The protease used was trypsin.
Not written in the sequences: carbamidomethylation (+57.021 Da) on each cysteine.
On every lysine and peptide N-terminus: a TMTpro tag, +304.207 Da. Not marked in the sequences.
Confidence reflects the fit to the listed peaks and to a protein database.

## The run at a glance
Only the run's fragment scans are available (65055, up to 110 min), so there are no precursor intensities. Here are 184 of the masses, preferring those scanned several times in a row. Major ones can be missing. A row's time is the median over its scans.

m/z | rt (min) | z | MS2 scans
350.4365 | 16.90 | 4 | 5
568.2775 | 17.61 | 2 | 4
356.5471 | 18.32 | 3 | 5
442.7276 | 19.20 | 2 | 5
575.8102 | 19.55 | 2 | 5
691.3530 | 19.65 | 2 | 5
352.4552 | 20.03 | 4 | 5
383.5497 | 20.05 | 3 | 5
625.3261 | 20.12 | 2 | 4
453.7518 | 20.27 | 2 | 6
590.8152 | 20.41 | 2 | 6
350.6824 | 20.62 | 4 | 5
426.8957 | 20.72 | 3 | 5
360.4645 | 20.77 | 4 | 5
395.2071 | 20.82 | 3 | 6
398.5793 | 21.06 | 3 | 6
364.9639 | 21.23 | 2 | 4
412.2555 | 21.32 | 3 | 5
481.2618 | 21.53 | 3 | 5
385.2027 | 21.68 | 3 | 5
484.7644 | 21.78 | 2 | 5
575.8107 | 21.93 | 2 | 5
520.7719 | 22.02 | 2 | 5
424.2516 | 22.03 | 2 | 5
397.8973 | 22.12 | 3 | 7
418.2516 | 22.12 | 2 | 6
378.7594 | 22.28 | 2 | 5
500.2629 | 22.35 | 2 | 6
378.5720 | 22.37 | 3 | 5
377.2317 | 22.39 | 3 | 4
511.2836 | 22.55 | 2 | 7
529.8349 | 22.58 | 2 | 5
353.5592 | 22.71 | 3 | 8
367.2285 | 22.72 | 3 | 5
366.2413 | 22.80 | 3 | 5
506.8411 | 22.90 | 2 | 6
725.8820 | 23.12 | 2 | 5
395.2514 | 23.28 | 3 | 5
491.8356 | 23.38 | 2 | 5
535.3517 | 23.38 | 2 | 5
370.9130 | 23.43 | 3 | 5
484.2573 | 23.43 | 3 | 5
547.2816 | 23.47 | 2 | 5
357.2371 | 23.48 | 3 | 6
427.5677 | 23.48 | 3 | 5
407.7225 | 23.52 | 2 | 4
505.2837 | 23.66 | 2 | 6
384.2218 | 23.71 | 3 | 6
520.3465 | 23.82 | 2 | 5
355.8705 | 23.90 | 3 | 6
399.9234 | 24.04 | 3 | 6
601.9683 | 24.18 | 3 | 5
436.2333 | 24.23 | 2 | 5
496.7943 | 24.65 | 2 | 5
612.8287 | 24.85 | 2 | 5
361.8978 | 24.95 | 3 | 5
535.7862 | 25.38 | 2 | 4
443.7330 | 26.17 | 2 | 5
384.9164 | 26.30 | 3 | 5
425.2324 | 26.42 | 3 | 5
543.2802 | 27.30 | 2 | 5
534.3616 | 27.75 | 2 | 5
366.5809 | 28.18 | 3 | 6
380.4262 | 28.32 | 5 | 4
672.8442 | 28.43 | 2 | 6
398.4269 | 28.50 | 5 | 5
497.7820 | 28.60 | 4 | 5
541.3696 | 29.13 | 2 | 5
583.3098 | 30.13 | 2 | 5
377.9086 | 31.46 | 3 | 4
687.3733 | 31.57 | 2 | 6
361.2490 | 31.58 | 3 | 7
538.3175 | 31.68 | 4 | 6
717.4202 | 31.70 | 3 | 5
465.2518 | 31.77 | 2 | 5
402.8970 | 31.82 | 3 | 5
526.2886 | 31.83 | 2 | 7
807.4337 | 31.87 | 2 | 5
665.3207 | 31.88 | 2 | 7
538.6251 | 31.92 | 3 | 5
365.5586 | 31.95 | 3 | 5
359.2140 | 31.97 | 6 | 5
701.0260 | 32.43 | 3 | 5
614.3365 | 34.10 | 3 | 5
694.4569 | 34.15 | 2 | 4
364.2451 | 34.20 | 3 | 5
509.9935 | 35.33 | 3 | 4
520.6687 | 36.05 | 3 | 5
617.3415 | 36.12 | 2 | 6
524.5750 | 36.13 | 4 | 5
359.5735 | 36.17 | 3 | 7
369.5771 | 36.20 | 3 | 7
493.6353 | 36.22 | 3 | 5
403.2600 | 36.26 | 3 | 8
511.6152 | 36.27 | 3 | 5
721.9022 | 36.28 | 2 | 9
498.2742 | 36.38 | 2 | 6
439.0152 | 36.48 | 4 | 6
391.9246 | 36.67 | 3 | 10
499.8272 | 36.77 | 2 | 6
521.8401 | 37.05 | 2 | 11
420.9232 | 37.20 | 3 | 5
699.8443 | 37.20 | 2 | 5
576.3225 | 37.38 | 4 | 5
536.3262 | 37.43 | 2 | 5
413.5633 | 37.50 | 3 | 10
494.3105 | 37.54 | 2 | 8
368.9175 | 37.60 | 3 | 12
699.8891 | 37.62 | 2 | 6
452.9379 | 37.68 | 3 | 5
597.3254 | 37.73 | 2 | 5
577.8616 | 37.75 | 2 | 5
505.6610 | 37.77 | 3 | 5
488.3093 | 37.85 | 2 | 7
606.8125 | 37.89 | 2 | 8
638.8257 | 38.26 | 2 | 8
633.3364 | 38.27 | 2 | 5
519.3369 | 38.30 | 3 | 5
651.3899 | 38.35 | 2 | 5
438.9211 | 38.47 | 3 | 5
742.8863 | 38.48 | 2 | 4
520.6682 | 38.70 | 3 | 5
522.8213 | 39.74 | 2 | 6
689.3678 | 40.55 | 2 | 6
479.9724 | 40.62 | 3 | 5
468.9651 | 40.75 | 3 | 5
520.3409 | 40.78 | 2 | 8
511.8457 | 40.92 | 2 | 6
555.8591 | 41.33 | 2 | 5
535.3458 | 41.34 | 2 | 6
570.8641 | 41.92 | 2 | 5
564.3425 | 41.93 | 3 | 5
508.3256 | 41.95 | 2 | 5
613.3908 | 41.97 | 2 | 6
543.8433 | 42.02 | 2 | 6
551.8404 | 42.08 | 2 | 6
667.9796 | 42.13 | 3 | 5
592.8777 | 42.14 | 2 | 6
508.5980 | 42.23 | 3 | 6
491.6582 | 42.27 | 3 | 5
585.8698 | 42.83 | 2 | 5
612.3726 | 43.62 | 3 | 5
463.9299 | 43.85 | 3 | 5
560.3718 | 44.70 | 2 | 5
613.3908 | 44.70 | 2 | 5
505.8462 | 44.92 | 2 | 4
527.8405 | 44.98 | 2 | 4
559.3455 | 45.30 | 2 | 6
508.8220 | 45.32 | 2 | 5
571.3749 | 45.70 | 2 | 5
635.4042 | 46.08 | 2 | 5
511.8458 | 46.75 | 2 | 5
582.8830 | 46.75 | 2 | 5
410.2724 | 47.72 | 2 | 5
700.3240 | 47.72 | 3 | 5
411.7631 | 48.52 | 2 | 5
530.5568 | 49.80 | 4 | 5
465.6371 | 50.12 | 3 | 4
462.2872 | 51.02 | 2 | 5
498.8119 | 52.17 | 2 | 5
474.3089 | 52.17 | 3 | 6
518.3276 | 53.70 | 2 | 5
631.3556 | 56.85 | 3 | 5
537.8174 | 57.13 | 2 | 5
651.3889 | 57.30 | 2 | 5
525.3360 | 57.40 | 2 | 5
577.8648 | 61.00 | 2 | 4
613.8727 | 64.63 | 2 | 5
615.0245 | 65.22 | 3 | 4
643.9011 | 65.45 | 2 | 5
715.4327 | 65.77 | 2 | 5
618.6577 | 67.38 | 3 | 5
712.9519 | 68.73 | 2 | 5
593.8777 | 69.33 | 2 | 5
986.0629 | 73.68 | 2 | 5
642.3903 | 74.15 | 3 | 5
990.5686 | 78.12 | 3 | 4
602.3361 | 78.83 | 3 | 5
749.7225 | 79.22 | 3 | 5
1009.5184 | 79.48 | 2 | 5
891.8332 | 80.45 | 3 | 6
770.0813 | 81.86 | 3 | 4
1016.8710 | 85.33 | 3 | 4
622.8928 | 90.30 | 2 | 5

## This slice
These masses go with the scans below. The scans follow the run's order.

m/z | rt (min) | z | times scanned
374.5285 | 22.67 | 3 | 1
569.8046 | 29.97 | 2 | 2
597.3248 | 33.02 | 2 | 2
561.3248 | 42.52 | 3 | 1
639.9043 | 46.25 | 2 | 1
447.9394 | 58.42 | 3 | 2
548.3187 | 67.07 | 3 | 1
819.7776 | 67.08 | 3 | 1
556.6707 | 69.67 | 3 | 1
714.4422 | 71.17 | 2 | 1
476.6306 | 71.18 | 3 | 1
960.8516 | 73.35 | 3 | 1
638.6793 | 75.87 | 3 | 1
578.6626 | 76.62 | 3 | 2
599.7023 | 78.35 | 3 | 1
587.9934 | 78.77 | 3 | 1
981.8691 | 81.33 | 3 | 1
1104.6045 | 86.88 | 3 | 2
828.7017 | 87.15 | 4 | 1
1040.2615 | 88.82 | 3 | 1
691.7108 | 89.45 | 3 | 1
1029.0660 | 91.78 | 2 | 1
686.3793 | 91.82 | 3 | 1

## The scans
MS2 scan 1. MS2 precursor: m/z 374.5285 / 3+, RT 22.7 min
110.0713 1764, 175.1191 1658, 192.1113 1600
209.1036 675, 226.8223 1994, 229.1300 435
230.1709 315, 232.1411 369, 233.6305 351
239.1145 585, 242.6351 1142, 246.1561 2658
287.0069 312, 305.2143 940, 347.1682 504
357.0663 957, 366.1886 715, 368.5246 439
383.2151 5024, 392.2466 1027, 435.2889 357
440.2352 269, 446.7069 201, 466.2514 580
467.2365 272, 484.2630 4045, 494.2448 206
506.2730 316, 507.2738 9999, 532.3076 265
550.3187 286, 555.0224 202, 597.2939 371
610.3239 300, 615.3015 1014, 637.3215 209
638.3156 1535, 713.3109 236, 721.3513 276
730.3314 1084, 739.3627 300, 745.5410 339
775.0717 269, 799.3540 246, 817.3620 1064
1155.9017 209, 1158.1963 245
Interpretation: SDMTHAR [0.99]
Assignments:
* 175.1191 = y1
* 246.1561 = y2
* 383.2151 = y3
* 192.1113 = y3++
* 484.2630 = y4
* 242.6351 = y4++
* 615.3015 = y5
* 730.3314 = y6
* 392.2466 = b1
* 507.2738 = b2
* 638.3156 = b3
* 739.3627 = b4
* 229.1300 = y2-NH3
* 366.1886 = y3-NH3
* 466.2514 = y4-H2O
* 467.2365 = y4-NH3
* 233.6305 = y4-H2O++
* 597.2939 = y5-H2O
* 713.3109 = y6-NH3
* 721.3513 = b4-H2O
* 610.3239 = a3
* 368.5246 = precursor-H2O+++
* 209.1036 = int. HA
* 239.1145 = int. TH
* 110.0713 = immonium H
* 305.2143 = tag ion

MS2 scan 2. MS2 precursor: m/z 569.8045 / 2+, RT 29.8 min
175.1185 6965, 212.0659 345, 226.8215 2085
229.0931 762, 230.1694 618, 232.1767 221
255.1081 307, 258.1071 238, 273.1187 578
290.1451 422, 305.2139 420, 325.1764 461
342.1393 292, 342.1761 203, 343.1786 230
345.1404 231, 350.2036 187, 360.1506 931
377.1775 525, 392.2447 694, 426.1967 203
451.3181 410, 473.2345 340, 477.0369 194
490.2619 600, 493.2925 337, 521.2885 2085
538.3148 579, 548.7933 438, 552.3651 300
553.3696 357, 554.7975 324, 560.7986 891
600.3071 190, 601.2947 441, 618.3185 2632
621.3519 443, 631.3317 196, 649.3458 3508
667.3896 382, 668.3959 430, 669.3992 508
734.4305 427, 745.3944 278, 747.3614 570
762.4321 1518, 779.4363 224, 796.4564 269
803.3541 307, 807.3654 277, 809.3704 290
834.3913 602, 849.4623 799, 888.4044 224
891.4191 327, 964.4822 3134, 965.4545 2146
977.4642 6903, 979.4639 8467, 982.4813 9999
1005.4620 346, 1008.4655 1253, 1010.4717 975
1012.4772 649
Interpretation: SEQLSDR [0.99]
Assignments:
* 175.1185 = y1
* 290.1451 = y2
* 377.1775 = y3
* 490.2619 = y4
* 618.3185 = y5
* 747.3614 = y6
* 392.2447 = b1
* 521.2885 = b2
* 649.3458 = b3
* 762.4321 = b4
* 849.4623 = b5
* 964.4822 = b6
* 273.1187 = y2-NH3
* 360.1506 = y3-NH3
* 473.2345 = y4-NH3
* 600.3071 = y5-H2O
* 601.2947 = y5-NH3
* 631.3317 = b3-H2O
* 493.2925 = a2
* 621.3519 = a3
* 734.4305 = a4
* 560.7986 = precursor-H2O++
* 305.2139 = tag ion

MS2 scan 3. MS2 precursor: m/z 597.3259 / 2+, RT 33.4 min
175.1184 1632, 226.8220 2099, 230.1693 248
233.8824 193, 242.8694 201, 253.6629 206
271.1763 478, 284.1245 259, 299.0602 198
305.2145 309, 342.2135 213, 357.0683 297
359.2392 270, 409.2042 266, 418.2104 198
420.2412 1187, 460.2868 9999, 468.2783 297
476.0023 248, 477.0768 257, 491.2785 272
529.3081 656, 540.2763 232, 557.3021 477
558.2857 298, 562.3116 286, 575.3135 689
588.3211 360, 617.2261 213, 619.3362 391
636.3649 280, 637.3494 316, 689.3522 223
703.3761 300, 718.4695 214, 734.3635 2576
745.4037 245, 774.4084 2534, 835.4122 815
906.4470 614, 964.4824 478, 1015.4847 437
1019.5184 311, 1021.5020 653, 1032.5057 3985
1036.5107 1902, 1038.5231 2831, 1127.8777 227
Interpretation: DAAGN(+0.98)TALR [0.99]
Assignments:
* 175.1184 = y1
* 359.2392 = y3
* 460.2868 = y4
* 575.3135 = y5
* 703.3761 = y7
* 774.4084 = y8
* 420.2412 = b1
* 491.2785 = b2
* 562.3116 = b3
* 619.3362 = b4
* 734.3635 = b5
* 835.4122 = b6
* 906.4470 = b7
* 271.1763 = y2-NH3
* 342.2135 = y3-NH3
* 557.3021 = y5-H2O
* 558.2857 = y5-NH3
* 588.3211 = precursor-H2O++
* 305.2145 = tag ion

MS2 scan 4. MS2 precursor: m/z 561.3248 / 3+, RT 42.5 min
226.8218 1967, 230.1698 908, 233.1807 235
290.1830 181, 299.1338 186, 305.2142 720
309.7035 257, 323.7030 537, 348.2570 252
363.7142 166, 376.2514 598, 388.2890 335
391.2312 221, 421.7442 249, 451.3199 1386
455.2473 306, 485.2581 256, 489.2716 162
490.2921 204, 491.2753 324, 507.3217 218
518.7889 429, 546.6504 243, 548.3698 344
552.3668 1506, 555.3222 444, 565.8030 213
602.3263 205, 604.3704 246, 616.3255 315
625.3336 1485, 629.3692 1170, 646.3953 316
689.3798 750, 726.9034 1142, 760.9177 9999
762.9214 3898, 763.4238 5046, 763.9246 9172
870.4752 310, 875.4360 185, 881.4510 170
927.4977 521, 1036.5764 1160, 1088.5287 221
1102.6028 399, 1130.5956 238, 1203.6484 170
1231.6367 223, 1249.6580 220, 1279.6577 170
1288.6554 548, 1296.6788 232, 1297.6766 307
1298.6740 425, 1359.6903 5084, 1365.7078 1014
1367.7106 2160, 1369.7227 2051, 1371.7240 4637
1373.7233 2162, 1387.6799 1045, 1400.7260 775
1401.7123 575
Interpretation: ANRPGSGWTK [0.90]
Assignments:
* 451.3199 = y1
* 552.3668 = y2
* 1036.5764 = y7
* 518.7889 = y7++
* 376.2514 = b1
* 490.2921 = b2
* 646.3953 = b3
* 323.7030 = b3++
* 1130.5956 = b8
* 565.8030 = b8++
* 1231.6367 = b9
* 616.3255 = b9++
* 629.3692 = b3-NH3
* 363.7142 = b4-NH3++
* 870.4752 = b6-NH3
* 927.4977 = b7-NH3
* 348.2570 = a1
* 1102.6028 = a8
* 1203.6484 = a9
* 555.3222 = precursor-H2O+++
* 305.2142 = tag ion

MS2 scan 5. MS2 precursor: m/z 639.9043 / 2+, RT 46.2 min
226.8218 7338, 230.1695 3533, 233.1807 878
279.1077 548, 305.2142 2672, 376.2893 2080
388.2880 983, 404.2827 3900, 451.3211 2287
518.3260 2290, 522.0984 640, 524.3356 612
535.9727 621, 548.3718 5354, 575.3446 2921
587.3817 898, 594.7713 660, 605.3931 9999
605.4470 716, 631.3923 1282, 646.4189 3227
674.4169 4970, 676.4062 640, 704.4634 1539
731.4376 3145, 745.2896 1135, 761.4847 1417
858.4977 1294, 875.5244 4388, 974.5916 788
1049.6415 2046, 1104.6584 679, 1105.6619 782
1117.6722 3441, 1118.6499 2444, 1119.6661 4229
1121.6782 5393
Interpretation: VNGVGPK [0.99]
Assignments:
* 451.3211 = y1
* 548.3718 = y2
* 605.3931 = y3
* 704.4634 = y4
* 761.4847 = y5
* 875.5244 = y6
* 404.2827 = b1
* 518.3260 = b2
* 575.3446 = b3
* 674.4169 = b4
* 731.4376 = b5
* 587.3817 = y3-H2O
* 858.4977 = y6-NH3
* 376.2893 = a1
* 646.4189 = a4
* 631.3923 = precursor-NH3++
* 305.2142 = tag ion

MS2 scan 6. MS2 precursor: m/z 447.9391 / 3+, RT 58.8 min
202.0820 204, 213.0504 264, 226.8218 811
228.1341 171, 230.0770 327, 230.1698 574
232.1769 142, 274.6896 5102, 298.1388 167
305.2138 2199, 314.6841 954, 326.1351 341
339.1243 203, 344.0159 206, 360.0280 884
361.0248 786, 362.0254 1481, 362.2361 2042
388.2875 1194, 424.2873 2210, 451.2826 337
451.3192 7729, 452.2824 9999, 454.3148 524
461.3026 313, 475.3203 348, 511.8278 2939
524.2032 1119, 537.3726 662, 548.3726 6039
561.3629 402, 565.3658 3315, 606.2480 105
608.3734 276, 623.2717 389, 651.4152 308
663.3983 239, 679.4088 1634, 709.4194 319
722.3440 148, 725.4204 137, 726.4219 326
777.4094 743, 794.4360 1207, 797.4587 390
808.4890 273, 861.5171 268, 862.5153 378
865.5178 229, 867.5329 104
Interpretation: LGFGDPK [0.90]
Assignments:
* 451.3192 = y1
* 548.3726 = y2
* 274.6896 = y2++
* 663.3983 = y3
* 475.3203 = b2
* 679.4088 = b4
* 794.4360 = b5
* 651.4152 = a4
* 305.2138 = tag ion

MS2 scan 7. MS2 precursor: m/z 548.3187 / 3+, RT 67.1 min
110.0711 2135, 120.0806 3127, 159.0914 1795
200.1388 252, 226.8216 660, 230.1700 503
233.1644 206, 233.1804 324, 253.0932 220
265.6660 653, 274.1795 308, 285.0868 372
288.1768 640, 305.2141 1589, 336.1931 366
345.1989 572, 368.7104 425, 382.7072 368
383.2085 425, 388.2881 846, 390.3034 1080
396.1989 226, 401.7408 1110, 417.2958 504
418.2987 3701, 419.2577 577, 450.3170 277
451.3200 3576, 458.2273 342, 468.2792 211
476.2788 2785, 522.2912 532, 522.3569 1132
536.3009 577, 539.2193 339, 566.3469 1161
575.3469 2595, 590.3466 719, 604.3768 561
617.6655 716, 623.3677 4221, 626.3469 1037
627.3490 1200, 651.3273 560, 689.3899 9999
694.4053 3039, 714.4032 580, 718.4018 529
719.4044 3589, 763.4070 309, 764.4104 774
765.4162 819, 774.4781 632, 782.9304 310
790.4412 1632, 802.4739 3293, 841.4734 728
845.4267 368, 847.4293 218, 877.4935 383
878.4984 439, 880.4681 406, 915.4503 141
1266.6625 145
Interpretation: NGVNLFAGDK [0.99]
Assignments:
* 451.3200 = y1
* 566.3469 = y2
* 623.3677 = y3
* 694.4053 = y4
* 841.4734 = y5
* 419.2577 = b1
* 476.2788 = b2
* 575.3469 = b3
* 689.3899 = b4
* 802.4739 = b5
* 774.4781 = a5
* 120.0806 = immonium F
* 305.2141 = tag ion

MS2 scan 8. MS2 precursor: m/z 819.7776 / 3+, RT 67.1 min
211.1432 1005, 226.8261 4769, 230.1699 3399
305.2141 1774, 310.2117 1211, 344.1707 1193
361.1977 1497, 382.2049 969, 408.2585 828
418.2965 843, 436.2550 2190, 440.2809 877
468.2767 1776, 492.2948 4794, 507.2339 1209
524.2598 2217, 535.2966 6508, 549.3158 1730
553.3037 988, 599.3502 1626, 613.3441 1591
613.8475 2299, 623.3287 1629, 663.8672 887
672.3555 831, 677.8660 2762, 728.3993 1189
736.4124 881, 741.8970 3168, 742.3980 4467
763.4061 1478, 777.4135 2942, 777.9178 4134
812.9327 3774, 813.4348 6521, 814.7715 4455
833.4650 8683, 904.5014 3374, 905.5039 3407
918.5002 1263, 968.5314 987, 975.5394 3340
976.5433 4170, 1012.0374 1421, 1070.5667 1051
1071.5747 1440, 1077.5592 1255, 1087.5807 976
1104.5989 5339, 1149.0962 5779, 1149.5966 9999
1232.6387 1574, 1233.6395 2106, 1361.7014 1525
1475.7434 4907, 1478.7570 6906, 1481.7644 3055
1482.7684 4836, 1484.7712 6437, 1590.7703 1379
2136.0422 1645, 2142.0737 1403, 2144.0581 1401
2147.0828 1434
Interpretation: MKDNQEQAAPIVYWR [0.99]
Assignments:
* 361.1977 = y2
* 524.2598 = y3
* 623.3287 = y4
* 736.4124 = y5
* 833.4650 = y6
* 904.5014 = y7
* 975.5394 = y8
* 1232.6387 = y10
* 436.2550 = b1
* 492.2948 = b3++
* 549.3158 = b4++
* 613.3441 = b5++
* 677.8660 = b6++
* 741.8970 = b7++
* 777.4135 = b8++
* 812.9327 = b9++
* 344.1707 = y2-NH3
* 507.2339 = y3-NH3
* 408.2585 = a1
* 310.2117 = int. PIV
* 305.2141 = tag ion
* 613.8475 = b5++ 13C
* 742.3980 = b7++ 13C
* 777.9178 = b8++ 13C
* 813.4348 = b9++ 13C
* 905.5039 = y7 13C
* 1233.6395 = y10 13C

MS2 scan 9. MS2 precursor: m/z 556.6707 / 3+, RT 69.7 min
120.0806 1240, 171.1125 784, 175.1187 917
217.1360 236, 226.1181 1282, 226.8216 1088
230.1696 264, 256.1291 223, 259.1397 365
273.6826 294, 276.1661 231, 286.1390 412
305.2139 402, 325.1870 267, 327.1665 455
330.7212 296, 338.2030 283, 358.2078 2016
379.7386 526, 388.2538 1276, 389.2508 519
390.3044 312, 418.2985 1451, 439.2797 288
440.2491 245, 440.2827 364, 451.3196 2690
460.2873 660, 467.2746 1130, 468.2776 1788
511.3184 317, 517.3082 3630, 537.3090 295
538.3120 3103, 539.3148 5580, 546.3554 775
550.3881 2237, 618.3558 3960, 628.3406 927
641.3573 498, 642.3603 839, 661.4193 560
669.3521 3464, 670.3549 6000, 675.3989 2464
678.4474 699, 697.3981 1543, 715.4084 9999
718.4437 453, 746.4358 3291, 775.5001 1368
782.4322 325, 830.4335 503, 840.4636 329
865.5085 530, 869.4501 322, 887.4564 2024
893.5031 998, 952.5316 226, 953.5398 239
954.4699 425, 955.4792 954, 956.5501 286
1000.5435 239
Interpretation: IQEAFPQVK [0.99]
Assignments:
* 451.3196 = y1
* 550.3881 = y2
* 678.4474 = y3
* 775.5001 = y4
* 388.2538 = y4++
* 418.2985 = b1
* 546.3554 = b2
* 675.3989 = b3
* 746.4358 = b4
* 893.5031 = b5
* 661.4193 = y3-NH3
* 379.7386 = y4-NH3++
* 390.3044 = a1
* 718.4437 = a4
* 865.5085 = a5
* 325.1870 = int. PQV
* 120.0806 = immonium F
* 305.2139 = tag ion
Apparently also in the isolation window: YAMIGDPTGALTR (3+), giving y1 175.1187, y2 276.1661, y3 389.2508, y4 460.2873, y5 517.3082, b2 539.3148, y6 618.3558, b3 670.3549, y7 715.4084, y8 830.4335, b5 840.4636, y9 887.4564, y10 1000.5435

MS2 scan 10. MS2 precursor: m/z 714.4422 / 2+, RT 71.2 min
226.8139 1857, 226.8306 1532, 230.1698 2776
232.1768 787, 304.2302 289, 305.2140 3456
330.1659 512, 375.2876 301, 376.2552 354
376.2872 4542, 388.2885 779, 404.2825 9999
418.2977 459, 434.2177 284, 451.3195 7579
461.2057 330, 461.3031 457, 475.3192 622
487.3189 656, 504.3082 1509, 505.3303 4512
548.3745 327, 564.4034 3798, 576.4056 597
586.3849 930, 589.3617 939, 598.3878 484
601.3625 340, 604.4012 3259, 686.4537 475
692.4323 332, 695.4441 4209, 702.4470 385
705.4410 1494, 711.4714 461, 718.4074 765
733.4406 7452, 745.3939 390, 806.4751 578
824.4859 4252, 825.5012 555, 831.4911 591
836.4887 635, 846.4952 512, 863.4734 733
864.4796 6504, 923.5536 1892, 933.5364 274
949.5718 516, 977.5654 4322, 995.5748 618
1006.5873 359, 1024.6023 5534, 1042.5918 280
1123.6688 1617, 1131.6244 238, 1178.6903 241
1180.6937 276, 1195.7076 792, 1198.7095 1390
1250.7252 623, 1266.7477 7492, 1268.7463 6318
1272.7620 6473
Interpretation: VTVEMLK [0.99]
Assignments:
* 451.3195 = y1
* 564.4034 = y2
* 695.4441 = y3
* 824.4859 = y4
* 923.5536 = y5
* 1024.6023 = y6
* 404.2825 = b1
* 505.3303 = b2
* 604.4012 = b3
* 733.4406 = b4
* 864.4796 = b5
* 977.5654 = b6
* 806.4751 = y4-H2O
* 1006.5873 = y6-H2O
* 487.3189 = b2-H2O
* 586.3849 = b3-H2O
* 376.2872 = a1
* 576.4056 = a3
* 836.4887 = a5
* 949.5718 = a6
* 705.4410 = precursor-H2O++
* 330.1659 = int. TVE
* 461.2057 = int. TVEM
* 305.2140 = tag ion

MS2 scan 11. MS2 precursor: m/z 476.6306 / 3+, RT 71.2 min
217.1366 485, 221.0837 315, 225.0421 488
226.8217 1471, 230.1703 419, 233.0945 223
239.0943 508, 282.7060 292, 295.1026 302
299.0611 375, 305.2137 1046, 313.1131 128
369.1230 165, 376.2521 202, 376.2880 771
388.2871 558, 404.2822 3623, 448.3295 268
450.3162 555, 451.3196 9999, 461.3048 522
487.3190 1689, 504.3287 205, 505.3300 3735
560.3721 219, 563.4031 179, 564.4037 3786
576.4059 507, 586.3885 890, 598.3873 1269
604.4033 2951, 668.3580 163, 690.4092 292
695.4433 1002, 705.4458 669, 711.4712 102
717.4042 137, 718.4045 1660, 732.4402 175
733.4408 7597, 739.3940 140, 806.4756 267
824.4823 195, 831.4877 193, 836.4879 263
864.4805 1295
Same neutral mass as scan 10, at another charge and at about the same time. The peaks in common include that scan's b2, b3, b4, b5, y1, y2, y3 and y4.
Interpretation: VTVEMLK [0.99]
Assignments:
* 451.3196 = y1
* 564.4037 = y2
* 282.7060 = y2++
* 695.4433 = y3
* 824.4823 = y4
* 404.2822 = b1
* 505.3300 = b2
* 604.4033 = b3
* 733.4408 = b4
* 864.4805 = b5
* 806.4756 = y4-H2O
* 487.3190 = b2-H2O
* 586.3885 = b3-H2O
* 376.2880 = a1
* 576.4059 = a3
* 705.4458 = a4
* 836.4879 = a5
* 305.2137 = tag ion

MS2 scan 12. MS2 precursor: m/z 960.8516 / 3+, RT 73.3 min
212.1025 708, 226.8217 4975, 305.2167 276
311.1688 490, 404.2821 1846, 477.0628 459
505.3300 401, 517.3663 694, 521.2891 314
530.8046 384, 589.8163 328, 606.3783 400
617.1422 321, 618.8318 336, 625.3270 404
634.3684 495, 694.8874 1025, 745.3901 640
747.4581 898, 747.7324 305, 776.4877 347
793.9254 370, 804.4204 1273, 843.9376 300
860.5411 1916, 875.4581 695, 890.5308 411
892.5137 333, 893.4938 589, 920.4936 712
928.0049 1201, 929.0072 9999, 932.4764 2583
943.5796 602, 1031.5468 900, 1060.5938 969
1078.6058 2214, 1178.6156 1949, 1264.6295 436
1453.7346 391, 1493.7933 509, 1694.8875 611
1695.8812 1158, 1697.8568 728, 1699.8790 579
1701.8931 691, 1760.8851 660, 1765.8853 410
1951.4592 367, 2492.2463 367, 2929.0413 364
Interpretation: VIGTTNSTPNVSGAVFVGAPTSTVSGR [0.90]
Assignments:
* 804.4204 = y8
* 875.4581 = y9
* 932.4764 = y10
* 1031.5468 = y11
* 1178.6156 = y12
* 589.8163 = y12++
* 404.2821 = b1
* 517.3663 = b2
* 776.4877 = b5
* 890.5308 = b6
* 1078.6058 = b8
* 1060.5938 = b8-H2O
* 311.1688 = int. PNV
* 305.2167 = tag ion

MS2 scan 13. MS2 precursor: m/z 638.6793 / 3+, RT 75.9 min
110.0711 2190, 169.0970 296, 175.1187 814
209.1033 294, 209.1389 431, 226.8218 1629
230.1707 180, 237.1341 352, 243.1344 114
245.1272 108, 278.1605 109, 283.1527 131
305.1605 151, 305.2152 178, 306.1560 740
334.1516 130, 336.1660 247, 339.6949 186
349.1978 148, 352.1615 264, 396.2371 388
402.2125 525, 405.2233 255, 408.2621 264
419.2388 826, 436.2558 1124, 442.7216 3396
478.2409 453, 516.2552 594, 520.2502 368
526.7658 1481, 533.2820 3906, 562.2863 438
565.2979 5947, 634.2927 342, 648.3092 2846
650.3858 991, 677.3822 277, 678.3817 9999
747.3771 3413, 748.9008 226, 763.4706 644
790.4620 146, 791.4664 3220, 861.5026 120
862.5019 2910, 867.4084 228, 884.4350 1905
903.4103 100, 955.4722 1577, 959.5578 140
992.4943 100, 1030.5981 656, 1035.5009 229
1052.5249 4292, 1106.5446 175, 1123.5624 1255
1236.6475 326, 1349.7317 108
Interpretation: MELIAPAHVDNPFR [0.99]
Assignments:
* 175.1187 = y1
* 419.2388 = y3
* 533.2820 = y4
* 648.3092 = y5
* 747.3771 = y6
* 884.4350 = y7
* 442.7216 = y7++
* 955.4722 = y8
* 478.2409 = y8++
* 1052.5249 = y9
* 526.7658 = y9++
* 1123.5624 = y10
* 562.2863 = y10++
* 1236.6475 = y11
* 1349.7317 = y12
* 436.2558 = b1
* 565.2979 = b2
* 678.3817 = b3
* 791.4664 = b4
* 862.5019 = b5
* 959.5578 = b6
* 1030.5981 = b7
* 305.1605 = y2-NH3
* 402.2125 = y3-NH3
* 516.2552 = y4-NH3
* 867.4084 = y7-NH3
* 1035.5009 = y9-NH3
* 1106.5446 = y10-NH3
* 408.2621 = a1
* 650.3858 = a3
* 763.4706 = a4
* 169.0970 = int. AP
* 209.1033 = int. AH
* 209.1389 = int. HV-CO
* 237.1341 = int. HV
* 243.1344 = int. EL
* 245.1272 = int. PF
* 306.1560 = int. PAH
* 352.1615 = int. HVD
* 405.2233 = int. PAHV
* 520.2502 = int. PAHVD
* 634.2927 = int. PAHVDN
* 110.0711 = immonium H
* 305.2152 = tag ion

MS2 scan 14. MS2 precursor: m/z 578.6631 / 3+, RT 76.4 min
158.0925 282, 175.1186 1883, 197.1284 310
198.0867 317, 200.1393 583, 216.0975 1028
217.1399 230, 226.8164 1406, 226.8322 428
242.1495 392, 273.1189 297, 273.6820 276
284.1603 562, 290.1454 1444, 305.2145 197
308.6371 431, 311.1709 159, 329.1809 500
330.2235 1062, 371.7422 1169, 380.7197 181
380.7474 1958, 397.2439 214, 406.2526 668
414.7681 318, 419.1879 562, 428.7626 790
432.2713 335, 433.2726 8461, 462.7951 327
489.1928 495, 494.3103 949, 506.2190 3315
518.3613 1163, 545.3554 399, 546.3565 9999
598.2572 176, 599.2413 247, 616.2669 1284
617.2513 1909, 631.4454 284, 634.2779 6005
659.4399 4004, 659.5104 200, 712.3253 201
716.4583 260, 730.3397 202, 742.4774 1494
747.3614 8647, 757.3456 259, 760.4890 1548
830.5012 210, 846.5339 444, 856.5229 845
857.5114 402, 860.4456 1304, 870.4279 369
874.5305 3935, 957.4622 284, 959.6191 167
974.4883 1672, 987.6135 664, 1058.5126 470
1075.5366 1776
Interpretation: QILTNIIQSEDR [0.99]
Assignments:
* 175.1186 = y1
* 290.1454 = y2
* 419.1879 = y3
* 506.2190 = y4
* 634.2779 = y5
* 747.3614 = y6
* 860.4456 = y7
* 974.4883 = y8
* 1075.5366 = y9
* 433.2726 = b1
* 546.3565 = b2
* 659.4399 = b3
* 760.4890 = b4
* 874.5305 = b5
* 987.6135 = b6
* 158.0925 = y1-NH3
* 273.1189 = y2-NH3
* 489.1928 = y4-NH3
* 616.2669 = y5-H2O
* 617.2513 = y5-NH3
* 308.6371 = y5-H2O++
* 730.3397 = y6-NH3
* 957.4622 = y8-NH3
* 1058.5126 = y9-NH3
* 742.4774 = b4-H2O
* 856.5229 = b5-H2O
* 857.5114 = b5-NH3
* 518.3613 = a2
* 631.4454 = a3
* 846.5339 = a5
* 959.6191 = a6
* 198.0867 = int. TN-H2O
* 216.0975 = int. TN
* 242.1495 = int. IQ
* 311.1709 = int. LTN-H2O
* 329.1809 = int. LTN
* 305.2145 = tag ion

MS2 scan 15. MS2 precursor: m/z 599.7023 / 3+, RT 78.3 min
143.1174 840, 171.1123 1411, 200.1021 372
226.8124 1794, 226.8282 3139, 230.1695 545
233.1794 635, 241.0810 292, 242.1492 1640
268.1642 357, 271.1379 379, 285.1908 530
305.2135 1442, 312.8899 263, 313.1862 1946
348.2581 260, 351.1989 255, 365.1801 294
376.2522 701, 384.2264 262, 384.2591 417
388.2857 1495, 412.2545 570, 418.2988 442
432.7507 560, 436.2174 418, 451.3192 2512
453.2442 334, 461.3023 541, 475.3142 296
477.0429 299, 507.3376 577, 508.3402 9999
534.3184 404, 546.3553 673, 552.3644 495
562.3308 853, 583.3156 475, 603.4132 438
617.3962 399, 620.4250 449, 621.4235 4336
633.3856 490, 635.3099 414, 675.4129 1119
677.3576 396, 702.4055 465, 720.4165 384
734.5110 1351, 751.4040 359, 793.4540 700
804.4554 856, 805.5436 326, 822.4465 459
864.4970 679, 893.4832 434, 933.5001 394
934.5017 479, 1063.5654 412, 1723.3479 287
Interpretation: unidentified

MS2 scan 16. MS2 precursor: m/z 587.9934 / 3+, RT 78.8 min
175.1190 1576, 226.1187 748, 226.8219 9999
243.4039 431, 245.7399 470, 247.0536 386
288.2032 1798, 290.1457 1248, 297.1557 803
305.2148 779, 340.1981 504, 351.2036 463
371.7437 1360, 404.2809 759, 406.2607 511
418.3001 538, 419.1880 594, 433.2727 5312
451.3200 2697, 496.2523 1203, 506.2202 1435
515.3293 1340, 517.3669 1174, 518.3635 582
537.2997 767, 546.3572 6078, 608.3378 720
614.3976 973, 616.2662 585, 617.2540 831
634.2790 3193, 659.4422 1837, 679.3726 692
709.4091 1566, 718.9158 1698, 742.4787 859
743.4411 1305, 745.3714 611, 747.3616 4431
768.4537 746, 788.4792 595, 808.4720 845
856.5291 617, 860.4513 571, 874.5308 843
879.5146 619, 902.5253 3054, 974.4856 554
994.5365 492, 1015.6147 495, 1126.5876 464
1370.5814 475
Against scan 14, the neutral mass is about 27.99 Da heavier. Recurring here: that scan's y1, y2, y3, y4, y5, y6, y7 and y8. Moved by the same mass: scan 14's b4 to 788.4792, b5 to 902.5253, b6 to 1015.6147.
Interpretation: QILT(+27.99)NIIQSEDR [0.90]
Assignments:
* 175.1190 = y1
* 290.1457 = y2
* 419.1880 = y3
* 506.2202 = y4
* 634.2790 = y5
* 747.3616 = y6
* 860.4513 = y7
* 974.4856 = y8
* 433.2727 = b1
* 546.3572 = b2
* 659.4422 = b3
* 788.4792 = b4
* 902.5253 = b5
* 1015.6147 = b6
* 616.2662 = y5-H2O
* 617.2540 = y5-NH3
* 518.3635 = a2
* 874.5308 = a5
* 305.2148 = tag ion

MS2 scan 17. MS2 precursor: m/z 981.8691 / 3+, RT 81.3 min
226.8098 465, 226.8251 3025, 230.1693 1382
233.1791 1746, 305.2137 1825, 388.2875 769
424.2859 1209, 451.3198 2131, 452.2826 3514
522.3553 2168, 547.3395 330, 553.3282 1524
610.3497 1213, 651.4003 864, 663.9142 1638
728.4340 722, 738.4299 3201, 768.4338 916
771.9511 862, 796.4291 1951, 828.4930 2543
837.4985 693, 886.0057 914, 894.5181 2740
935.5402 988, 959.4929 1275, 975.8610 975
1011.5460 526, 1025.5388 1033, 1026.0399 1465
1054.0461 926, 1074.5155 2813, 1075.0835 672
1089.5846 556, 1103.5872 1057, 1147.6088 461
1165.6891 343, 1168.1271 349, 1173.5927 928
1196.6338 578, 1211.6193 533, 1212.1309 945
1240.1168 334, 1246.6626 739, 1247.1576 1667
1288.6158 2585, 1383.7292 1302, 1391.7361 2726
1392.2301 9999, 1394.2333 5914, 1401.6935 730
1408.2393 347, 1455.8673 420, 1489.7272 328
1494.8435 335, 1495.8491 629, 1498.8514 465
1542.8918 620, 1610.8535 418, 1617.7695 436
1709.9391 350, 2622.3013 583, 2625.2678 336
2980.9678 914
Interpretation: FTGWYDVDLSEKGVSEAK [0.99]
Assignments:
* 451.3198 = y1
* 522.3553 = y2
* 651.4003 = y3
* 738.4299 = y4
* 837.4985 = y5
* 894.5181 = y6
* 663.9142 = y7++
* 1455.8673 = y8
* 728.4340 = y8++
* 1542.8918 = y9
* 771.9511 = y9++
* 828.4930 = y10++
* 886.0057 = y11++
* 935.5402 = y12++
* 1246.6626 = y17++
* 452.2826 = b1
* 553.3282 = b2
* 610.3497 = b3
* 796.4291 = b4
* 959.4929 = b5
* 1074.5155 = b6
* 1173.5927 = b7
* 1288.6158 = b8
* 1401.6935 = b9
* 1617.7695 = b11
* 1025.5388 = b12++
* 1054.0461 = b13++
* 1103.5872 = b14++
* 1211.6193 = b16++
* 424.2859 = a1
* 768.4338 = a4
* 975.8610 = precursor-H2O+++
* 305.2137 = tag ion
* 1026.0399 = b12++ 13C
* 1212.1309 = b16++ 13C
* 1247.1576 = y17++ 13C

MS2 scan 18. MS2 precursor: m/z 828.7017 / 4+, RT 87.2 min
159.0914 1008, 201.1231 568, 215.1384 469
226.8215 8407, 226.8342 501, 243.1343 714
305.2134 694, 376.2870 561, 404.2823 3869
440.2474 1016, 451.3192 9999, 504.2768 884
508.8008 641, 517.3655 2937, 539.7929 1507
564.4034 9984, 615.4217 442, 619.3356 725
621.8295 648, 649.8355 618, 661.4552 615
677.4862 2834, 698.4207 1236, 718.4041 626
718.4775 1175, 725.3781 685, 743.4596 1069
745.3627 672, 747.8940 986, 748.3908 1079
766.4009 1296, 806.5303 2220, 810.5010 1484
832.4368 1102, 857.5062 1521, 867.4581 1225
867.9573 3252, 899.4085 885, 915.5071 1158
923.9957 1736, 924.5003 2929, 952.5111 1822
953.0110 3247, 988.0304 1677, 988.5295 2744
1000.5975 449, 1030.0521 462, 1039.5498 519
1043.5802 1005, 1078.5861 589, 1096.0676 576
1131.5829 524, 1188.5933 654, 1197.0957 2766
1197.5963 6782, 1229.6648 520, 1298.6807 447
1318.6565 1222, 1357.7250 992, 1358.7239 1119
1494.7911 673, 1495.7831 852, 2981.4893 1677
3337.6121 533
Interpretation: VLPENWWQHPAALGATDSDIEIIK [0.99]
Assignments:
* 451.3192 = y1
* 564.4034 = y2
* 677.4862 = y3
* 806.5303 = y4
* 404.2823 = b1
* 517.3655 = b2
* 743.4596 = b4
* 857.5062 = b5
* 1043.5802 = b6
* 1229.6648 = b7
* 1357.7250 = b8
* 1494.7911 = b9
* 747.8940 = b9++
* 867.4581 = b12++
* 923.9957 = b13++
* 952.5111 = b14++
* 988.0304 = b15++
* 1096.0676 = b17++
* 1197.0957 = b19++
* 1188.5933 = b19-NH3++
* 376.2870 = a1
* 215.1384 = int. IE-CO
* 243.1343 = int. IE
* 159.0914 = immonium W
* 305.2134 = tag ion
* 748.3908 = b9++ 13C
* 924.5003 = b13++ 13C
* 953.0110 = b14++ 13C
* 988.5295 = b15++ 13C
* 1197.5963 = b19++ 13C
* 1358.7239 = b8 13C
* 1495.7831 = b9 13C
Apparently also in the isolation window: NAEFLQAYGVAIADGPLK (3+), giving b3 619.3356, y3 661.4552, y4 718.4775, b4 766.4009, b7 1078.5861

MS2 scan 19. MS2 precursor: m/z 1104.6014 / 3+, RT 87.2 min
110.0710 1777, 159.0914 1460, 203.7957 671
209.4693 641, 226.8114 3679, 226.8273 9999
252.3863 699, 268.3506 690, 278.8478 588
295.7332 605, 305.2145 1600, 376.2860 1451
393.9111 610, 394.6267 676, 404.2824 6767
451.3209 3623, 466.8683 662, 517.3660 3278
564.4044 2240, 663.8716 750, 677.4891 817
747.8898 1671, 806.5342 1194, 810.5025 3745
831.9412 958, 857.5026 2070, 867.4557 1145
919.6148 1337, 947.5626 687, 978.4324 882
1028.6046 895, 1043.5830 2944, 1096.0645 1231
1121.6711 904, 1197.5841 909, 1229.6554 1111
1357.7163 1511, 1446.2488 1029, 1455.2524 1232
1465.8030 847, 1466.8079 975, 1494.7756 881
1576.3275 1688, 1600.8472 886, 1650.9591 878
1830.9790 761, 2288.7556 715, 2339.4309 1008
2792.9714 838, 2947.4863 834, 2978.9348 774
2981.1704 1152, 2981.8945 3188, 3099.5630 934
The same neutral mass as scan 18, in a different charge state and at about the same time. The peaks in common include scan 18's b9, b9++, b12++, b17++, y1, y2, y3 and y4.
Interpretation: VLPENWWQHPAALGATDSDIEIIK [0.99]
Assignments:
* 451.3209 = y1
* 564.4044 = y2
* 677.4891 = y3
* 806.5342 = y4
* 919.6148 = y5
* 1121.6711 = y7
* 1465.8030 = y11
* 404.2824 = b1
* 517.3660 = b2
* 857.5026 = b5
* 1043.5830 = b6
* 1229.6554 = b7
* 1357.7163 = b8
* 1494.7756 = b9
* 747.8898 = b9++
* 831.9412 = b11++
* 867.4557 = b12++
* 1096.0645 = b17++
* 1446.2488 = y23-NH3++
* 376.2860 = a1
* 110.0710 = immonium H
* 159.0914 = immonium W
* 305.2145 = tag ion
* 1466.8079 = y11 13C

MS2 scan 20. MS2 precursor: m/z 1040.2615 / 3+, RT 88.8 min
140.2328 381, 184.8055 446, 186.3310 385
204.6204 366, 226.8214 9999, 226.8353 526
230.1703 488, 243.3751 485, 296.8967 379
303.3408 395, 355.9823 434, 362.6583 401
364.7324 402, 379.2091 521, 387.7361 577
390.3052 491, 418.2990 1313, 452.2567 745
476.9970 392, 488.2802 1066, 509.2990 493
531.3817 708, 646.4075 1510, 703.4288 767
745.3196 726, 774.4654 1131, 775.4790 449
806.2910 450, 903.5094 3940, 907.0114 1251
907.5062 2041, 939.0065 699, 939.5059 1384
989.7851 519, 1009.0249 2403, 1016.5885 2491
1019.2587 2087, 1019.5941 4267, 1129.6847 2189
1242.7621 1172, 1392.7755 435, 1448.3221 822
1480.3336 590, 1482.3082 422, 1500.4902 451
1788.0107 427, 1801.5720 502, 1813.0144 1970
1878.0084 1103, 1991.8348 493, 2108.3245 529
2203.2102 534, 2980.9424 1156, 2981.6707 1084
Interpretation: IIDGAELLIPM(+15.99)AGLINKEDELAR [0.90]
Assignments:
* 488.2802 = y4
* 939.0065 = y14++
* 418.2990 = b1
* 531.3817 = b2
* 646.4075 = b3
* 703.4288 = b4
* 774.4654 = b5
* 903.5094 = b6
* 1016.5885 = b7
* 1129.6847 = b8
* 1242.7621 = b9
* 1813.0144 = y14-CH4SO
* 907.0114 = y14-CH4SO++
* 390.3052 = a1
* 907.5062 = y14-CH4SO++ 13C
* 939.5059 = y14++ 13C

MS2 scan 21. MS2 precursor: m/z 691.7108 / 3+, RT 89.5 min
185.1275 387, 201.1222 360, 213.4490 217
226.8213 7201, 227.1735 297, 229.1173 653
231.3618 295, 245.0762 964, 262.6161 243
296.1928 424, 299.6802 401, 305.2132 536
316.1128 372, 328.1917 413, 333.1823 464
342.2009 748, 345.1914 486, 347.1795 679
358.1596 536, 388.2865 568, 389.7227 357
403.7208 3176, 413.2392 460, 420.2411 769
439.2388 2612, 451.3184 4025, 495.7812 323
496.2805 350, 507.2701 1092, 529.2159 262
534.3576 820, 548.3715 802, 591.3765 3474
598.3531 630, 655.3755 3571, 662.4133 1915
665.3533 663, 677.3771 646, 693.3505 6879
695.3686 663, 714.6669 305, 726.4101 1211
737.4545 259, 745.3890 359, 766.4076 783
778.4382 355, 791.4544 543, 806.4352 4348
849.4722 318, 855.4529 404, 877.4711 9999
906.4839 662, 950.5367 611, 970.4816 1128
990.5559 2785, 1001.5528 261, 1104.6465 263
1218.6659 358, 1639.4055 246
Interpretation: DSWLALLDEAGM(+15.99)K [0.99]
Assignments:
* 451.3184 = y1
* 598.3531 = y2
* 299.6802 = y2++
* 655.3755 = y3
* 328.1917 = y3++
* 726.4101 = y4
* 855.4529 = y5
* 970.4816 = y6
* 420.2411 = b1
* 507.2701 = b2
* 693.3505 = b3
* 806.4352 = b4
* 877.4711 = b5
* 990.5559 = b6
* 1218.6659 = b8
* 534.3576 = y2-CH4SO
* 591.3765 = y3-CH4SO
* 296.1928 = y3-CH4SO++
* 662.4133 = y4-CH4SO
* 791.4544 = y5-CH4SO
* 906.4839 = y6-CH4SO
* 665.3533 = a3
* 778.4382 = a4
* 849.4722 = a5
* 185.1275 = int. LA
* 201.1222 = int. LD-CO
* 227.1735 = int. LL
* 229.1173 = int. LD
* 245.0762 = int. DE
* 316.1128 = int. DEA
* 342.2009 = int. LLD
* 358.1596 = int. LDE
* 413.2392 = int. ALLD
* 305.2132 = tag ion

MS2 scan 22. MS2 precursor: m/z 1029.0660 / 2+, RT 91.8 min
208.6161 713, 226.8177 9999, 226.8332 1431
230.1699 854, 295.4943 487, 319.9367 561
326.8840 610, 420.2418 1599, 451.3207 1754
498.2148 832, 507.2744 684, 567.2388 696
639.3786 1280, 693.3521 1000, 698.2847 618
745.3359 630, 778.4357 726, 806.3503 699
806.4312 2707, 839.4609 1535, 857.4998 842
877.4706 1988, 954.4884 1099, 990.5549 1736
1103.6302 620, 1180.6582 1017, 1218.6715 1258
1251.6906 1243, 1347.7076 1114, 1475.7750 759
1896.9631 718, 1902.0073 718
Against scan 21, the neutral mass is about 15.99 Da lighter. Shared peaks include scan 21's b1, b2, b3, b4, b5, b6, b8 and y1. Shifted by that mass: scan 21's y3 to 639.3786, y5 to 839.4609, y6 to 954.4884.
Interpretation: DSWLALLDEAGMK [0.99]
Assignments:
* 451.3207 = y1
* 639.3786 = y3
* 839.4609 = y5
* 954.4884 = y6
* 1180.6582 = y8
* 1251.6906 = y9
* 420.2418 = b1
* 507.2744 = b2
* 693.3521 = b3
* 806.4312 = b4
* 877.4706 = b5
* 990.5549 = b6
* 1103.6302 = b7
* 1218.6715 = b8
* 1347.7076 = b9
* 1475.7750 = b11
* 778.4357 = a4

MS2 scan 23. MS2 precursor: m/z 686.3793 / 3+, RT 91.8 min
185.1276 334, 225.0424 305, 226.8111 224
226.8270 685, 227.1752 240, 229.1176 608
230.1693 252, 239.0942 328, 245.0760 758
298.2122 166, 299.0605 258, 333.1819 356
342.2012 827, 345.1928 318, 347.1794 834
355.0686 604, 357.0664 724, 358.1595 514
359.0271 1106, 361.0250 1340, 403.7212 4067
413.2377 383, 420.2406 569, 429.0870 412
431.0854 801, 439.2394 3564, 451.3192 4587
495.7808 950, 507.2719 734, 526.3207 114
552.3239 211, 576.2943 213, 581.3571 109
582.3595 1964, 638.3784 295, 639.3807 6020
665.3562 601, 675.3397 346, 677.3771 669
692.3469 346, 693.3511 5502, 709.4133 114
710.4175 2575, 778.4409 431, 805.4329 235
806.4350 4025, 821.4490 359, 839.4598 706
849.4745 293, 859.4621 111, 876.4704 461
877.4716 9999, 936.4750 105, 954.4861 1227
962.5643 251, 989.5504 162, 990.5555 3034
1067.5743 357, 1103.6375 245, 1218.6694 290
The same neutral mass as scan 22, at another charge and at about the same time. The peaks in common include that scan's b5, b6, b7, b8, y1, y3, y5 and y6.
Interpretation: DSWLALLDEAGMK [0.99]
Assignments:
* 451.3192 = y1
* 582.3595 = y2
* 639.3807 = y3
* 710.4175 = y4
* 839.4598 = y5
* 954.4861 = y6
* 1067.5743 = y7
* 420.2406 = b1
* 507.2719 = b2
* 693.3511 = b3
* 806.4350 = b4
* 877.4716 = b5
* 990.5555 = b6
* 1103.6375 = b7
* 1218.6694 = b8
* 821.4490 = y5-H2O
* 936.4750 = y6-H2O
* 675.3397 = b3-H2O
* 859.4621 = b5-H2O
* 665.3562 = a3
* 778.4409 = a4
* 849.4745 = a5
* 962.5643 = a6
* 185.1276 = int. LA
* 227.1752 = int. LL
* 229.1176 = int. LD
* 245.0760 = int. DE
* 298.2122 = int. LAL
* 342.2012 = int. LLD
* 358.1595 = int. LDE
* 413.2377 = int. ALLD

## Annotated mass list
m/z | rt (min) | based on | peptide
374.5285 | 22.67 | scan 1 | SDMTHAR
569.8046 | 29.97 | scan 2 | SEQLSDR
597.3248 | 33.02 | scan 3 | DAAGN(+0.98)TALR
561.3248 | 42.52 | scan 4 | ANRPGSGWTK
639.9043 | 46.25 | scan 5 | VNGVGPK
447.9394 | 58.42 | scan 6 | LGFGDPK
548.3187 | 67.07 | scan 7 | NGVNLFAGDK
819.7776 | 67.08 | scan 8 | MKDNQEQAAPIVYWR
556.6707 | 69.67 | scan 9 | IQEAFPQVK
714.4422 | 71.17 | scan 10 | VTVEMLK
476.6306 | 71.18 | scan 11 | VTVEMLK
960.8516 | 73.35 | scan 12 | VIGTTNSTPNVSGAVFVGAPTSTVSGR
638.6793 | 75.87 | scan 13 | MELIAPAHVDNPFR
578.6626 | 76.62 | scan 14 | QILTNIIQSEDR
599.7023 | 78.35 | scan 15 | unassigned
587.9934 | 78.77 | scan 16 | QILT(+27.99)NIIQSEDR
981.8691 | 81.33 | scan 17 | FTGWYDVDLSEKGVSEAK
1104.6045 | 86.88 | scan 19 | VLPENWWQHPAALGATDSDIEIIK
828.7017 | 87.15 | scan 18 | VLPENWWQHPAALGATDSDIEIIK
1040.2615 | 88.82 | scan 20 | IIDGAELLIPM(+15.99)AGLINKEDELAR
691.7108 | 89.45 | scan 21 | DSWLALLDEAGM(+15.99)K
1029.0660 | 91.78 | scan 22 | DSWLALLDEAGMK
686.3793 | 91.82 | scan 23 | DSWLALLDEAGMK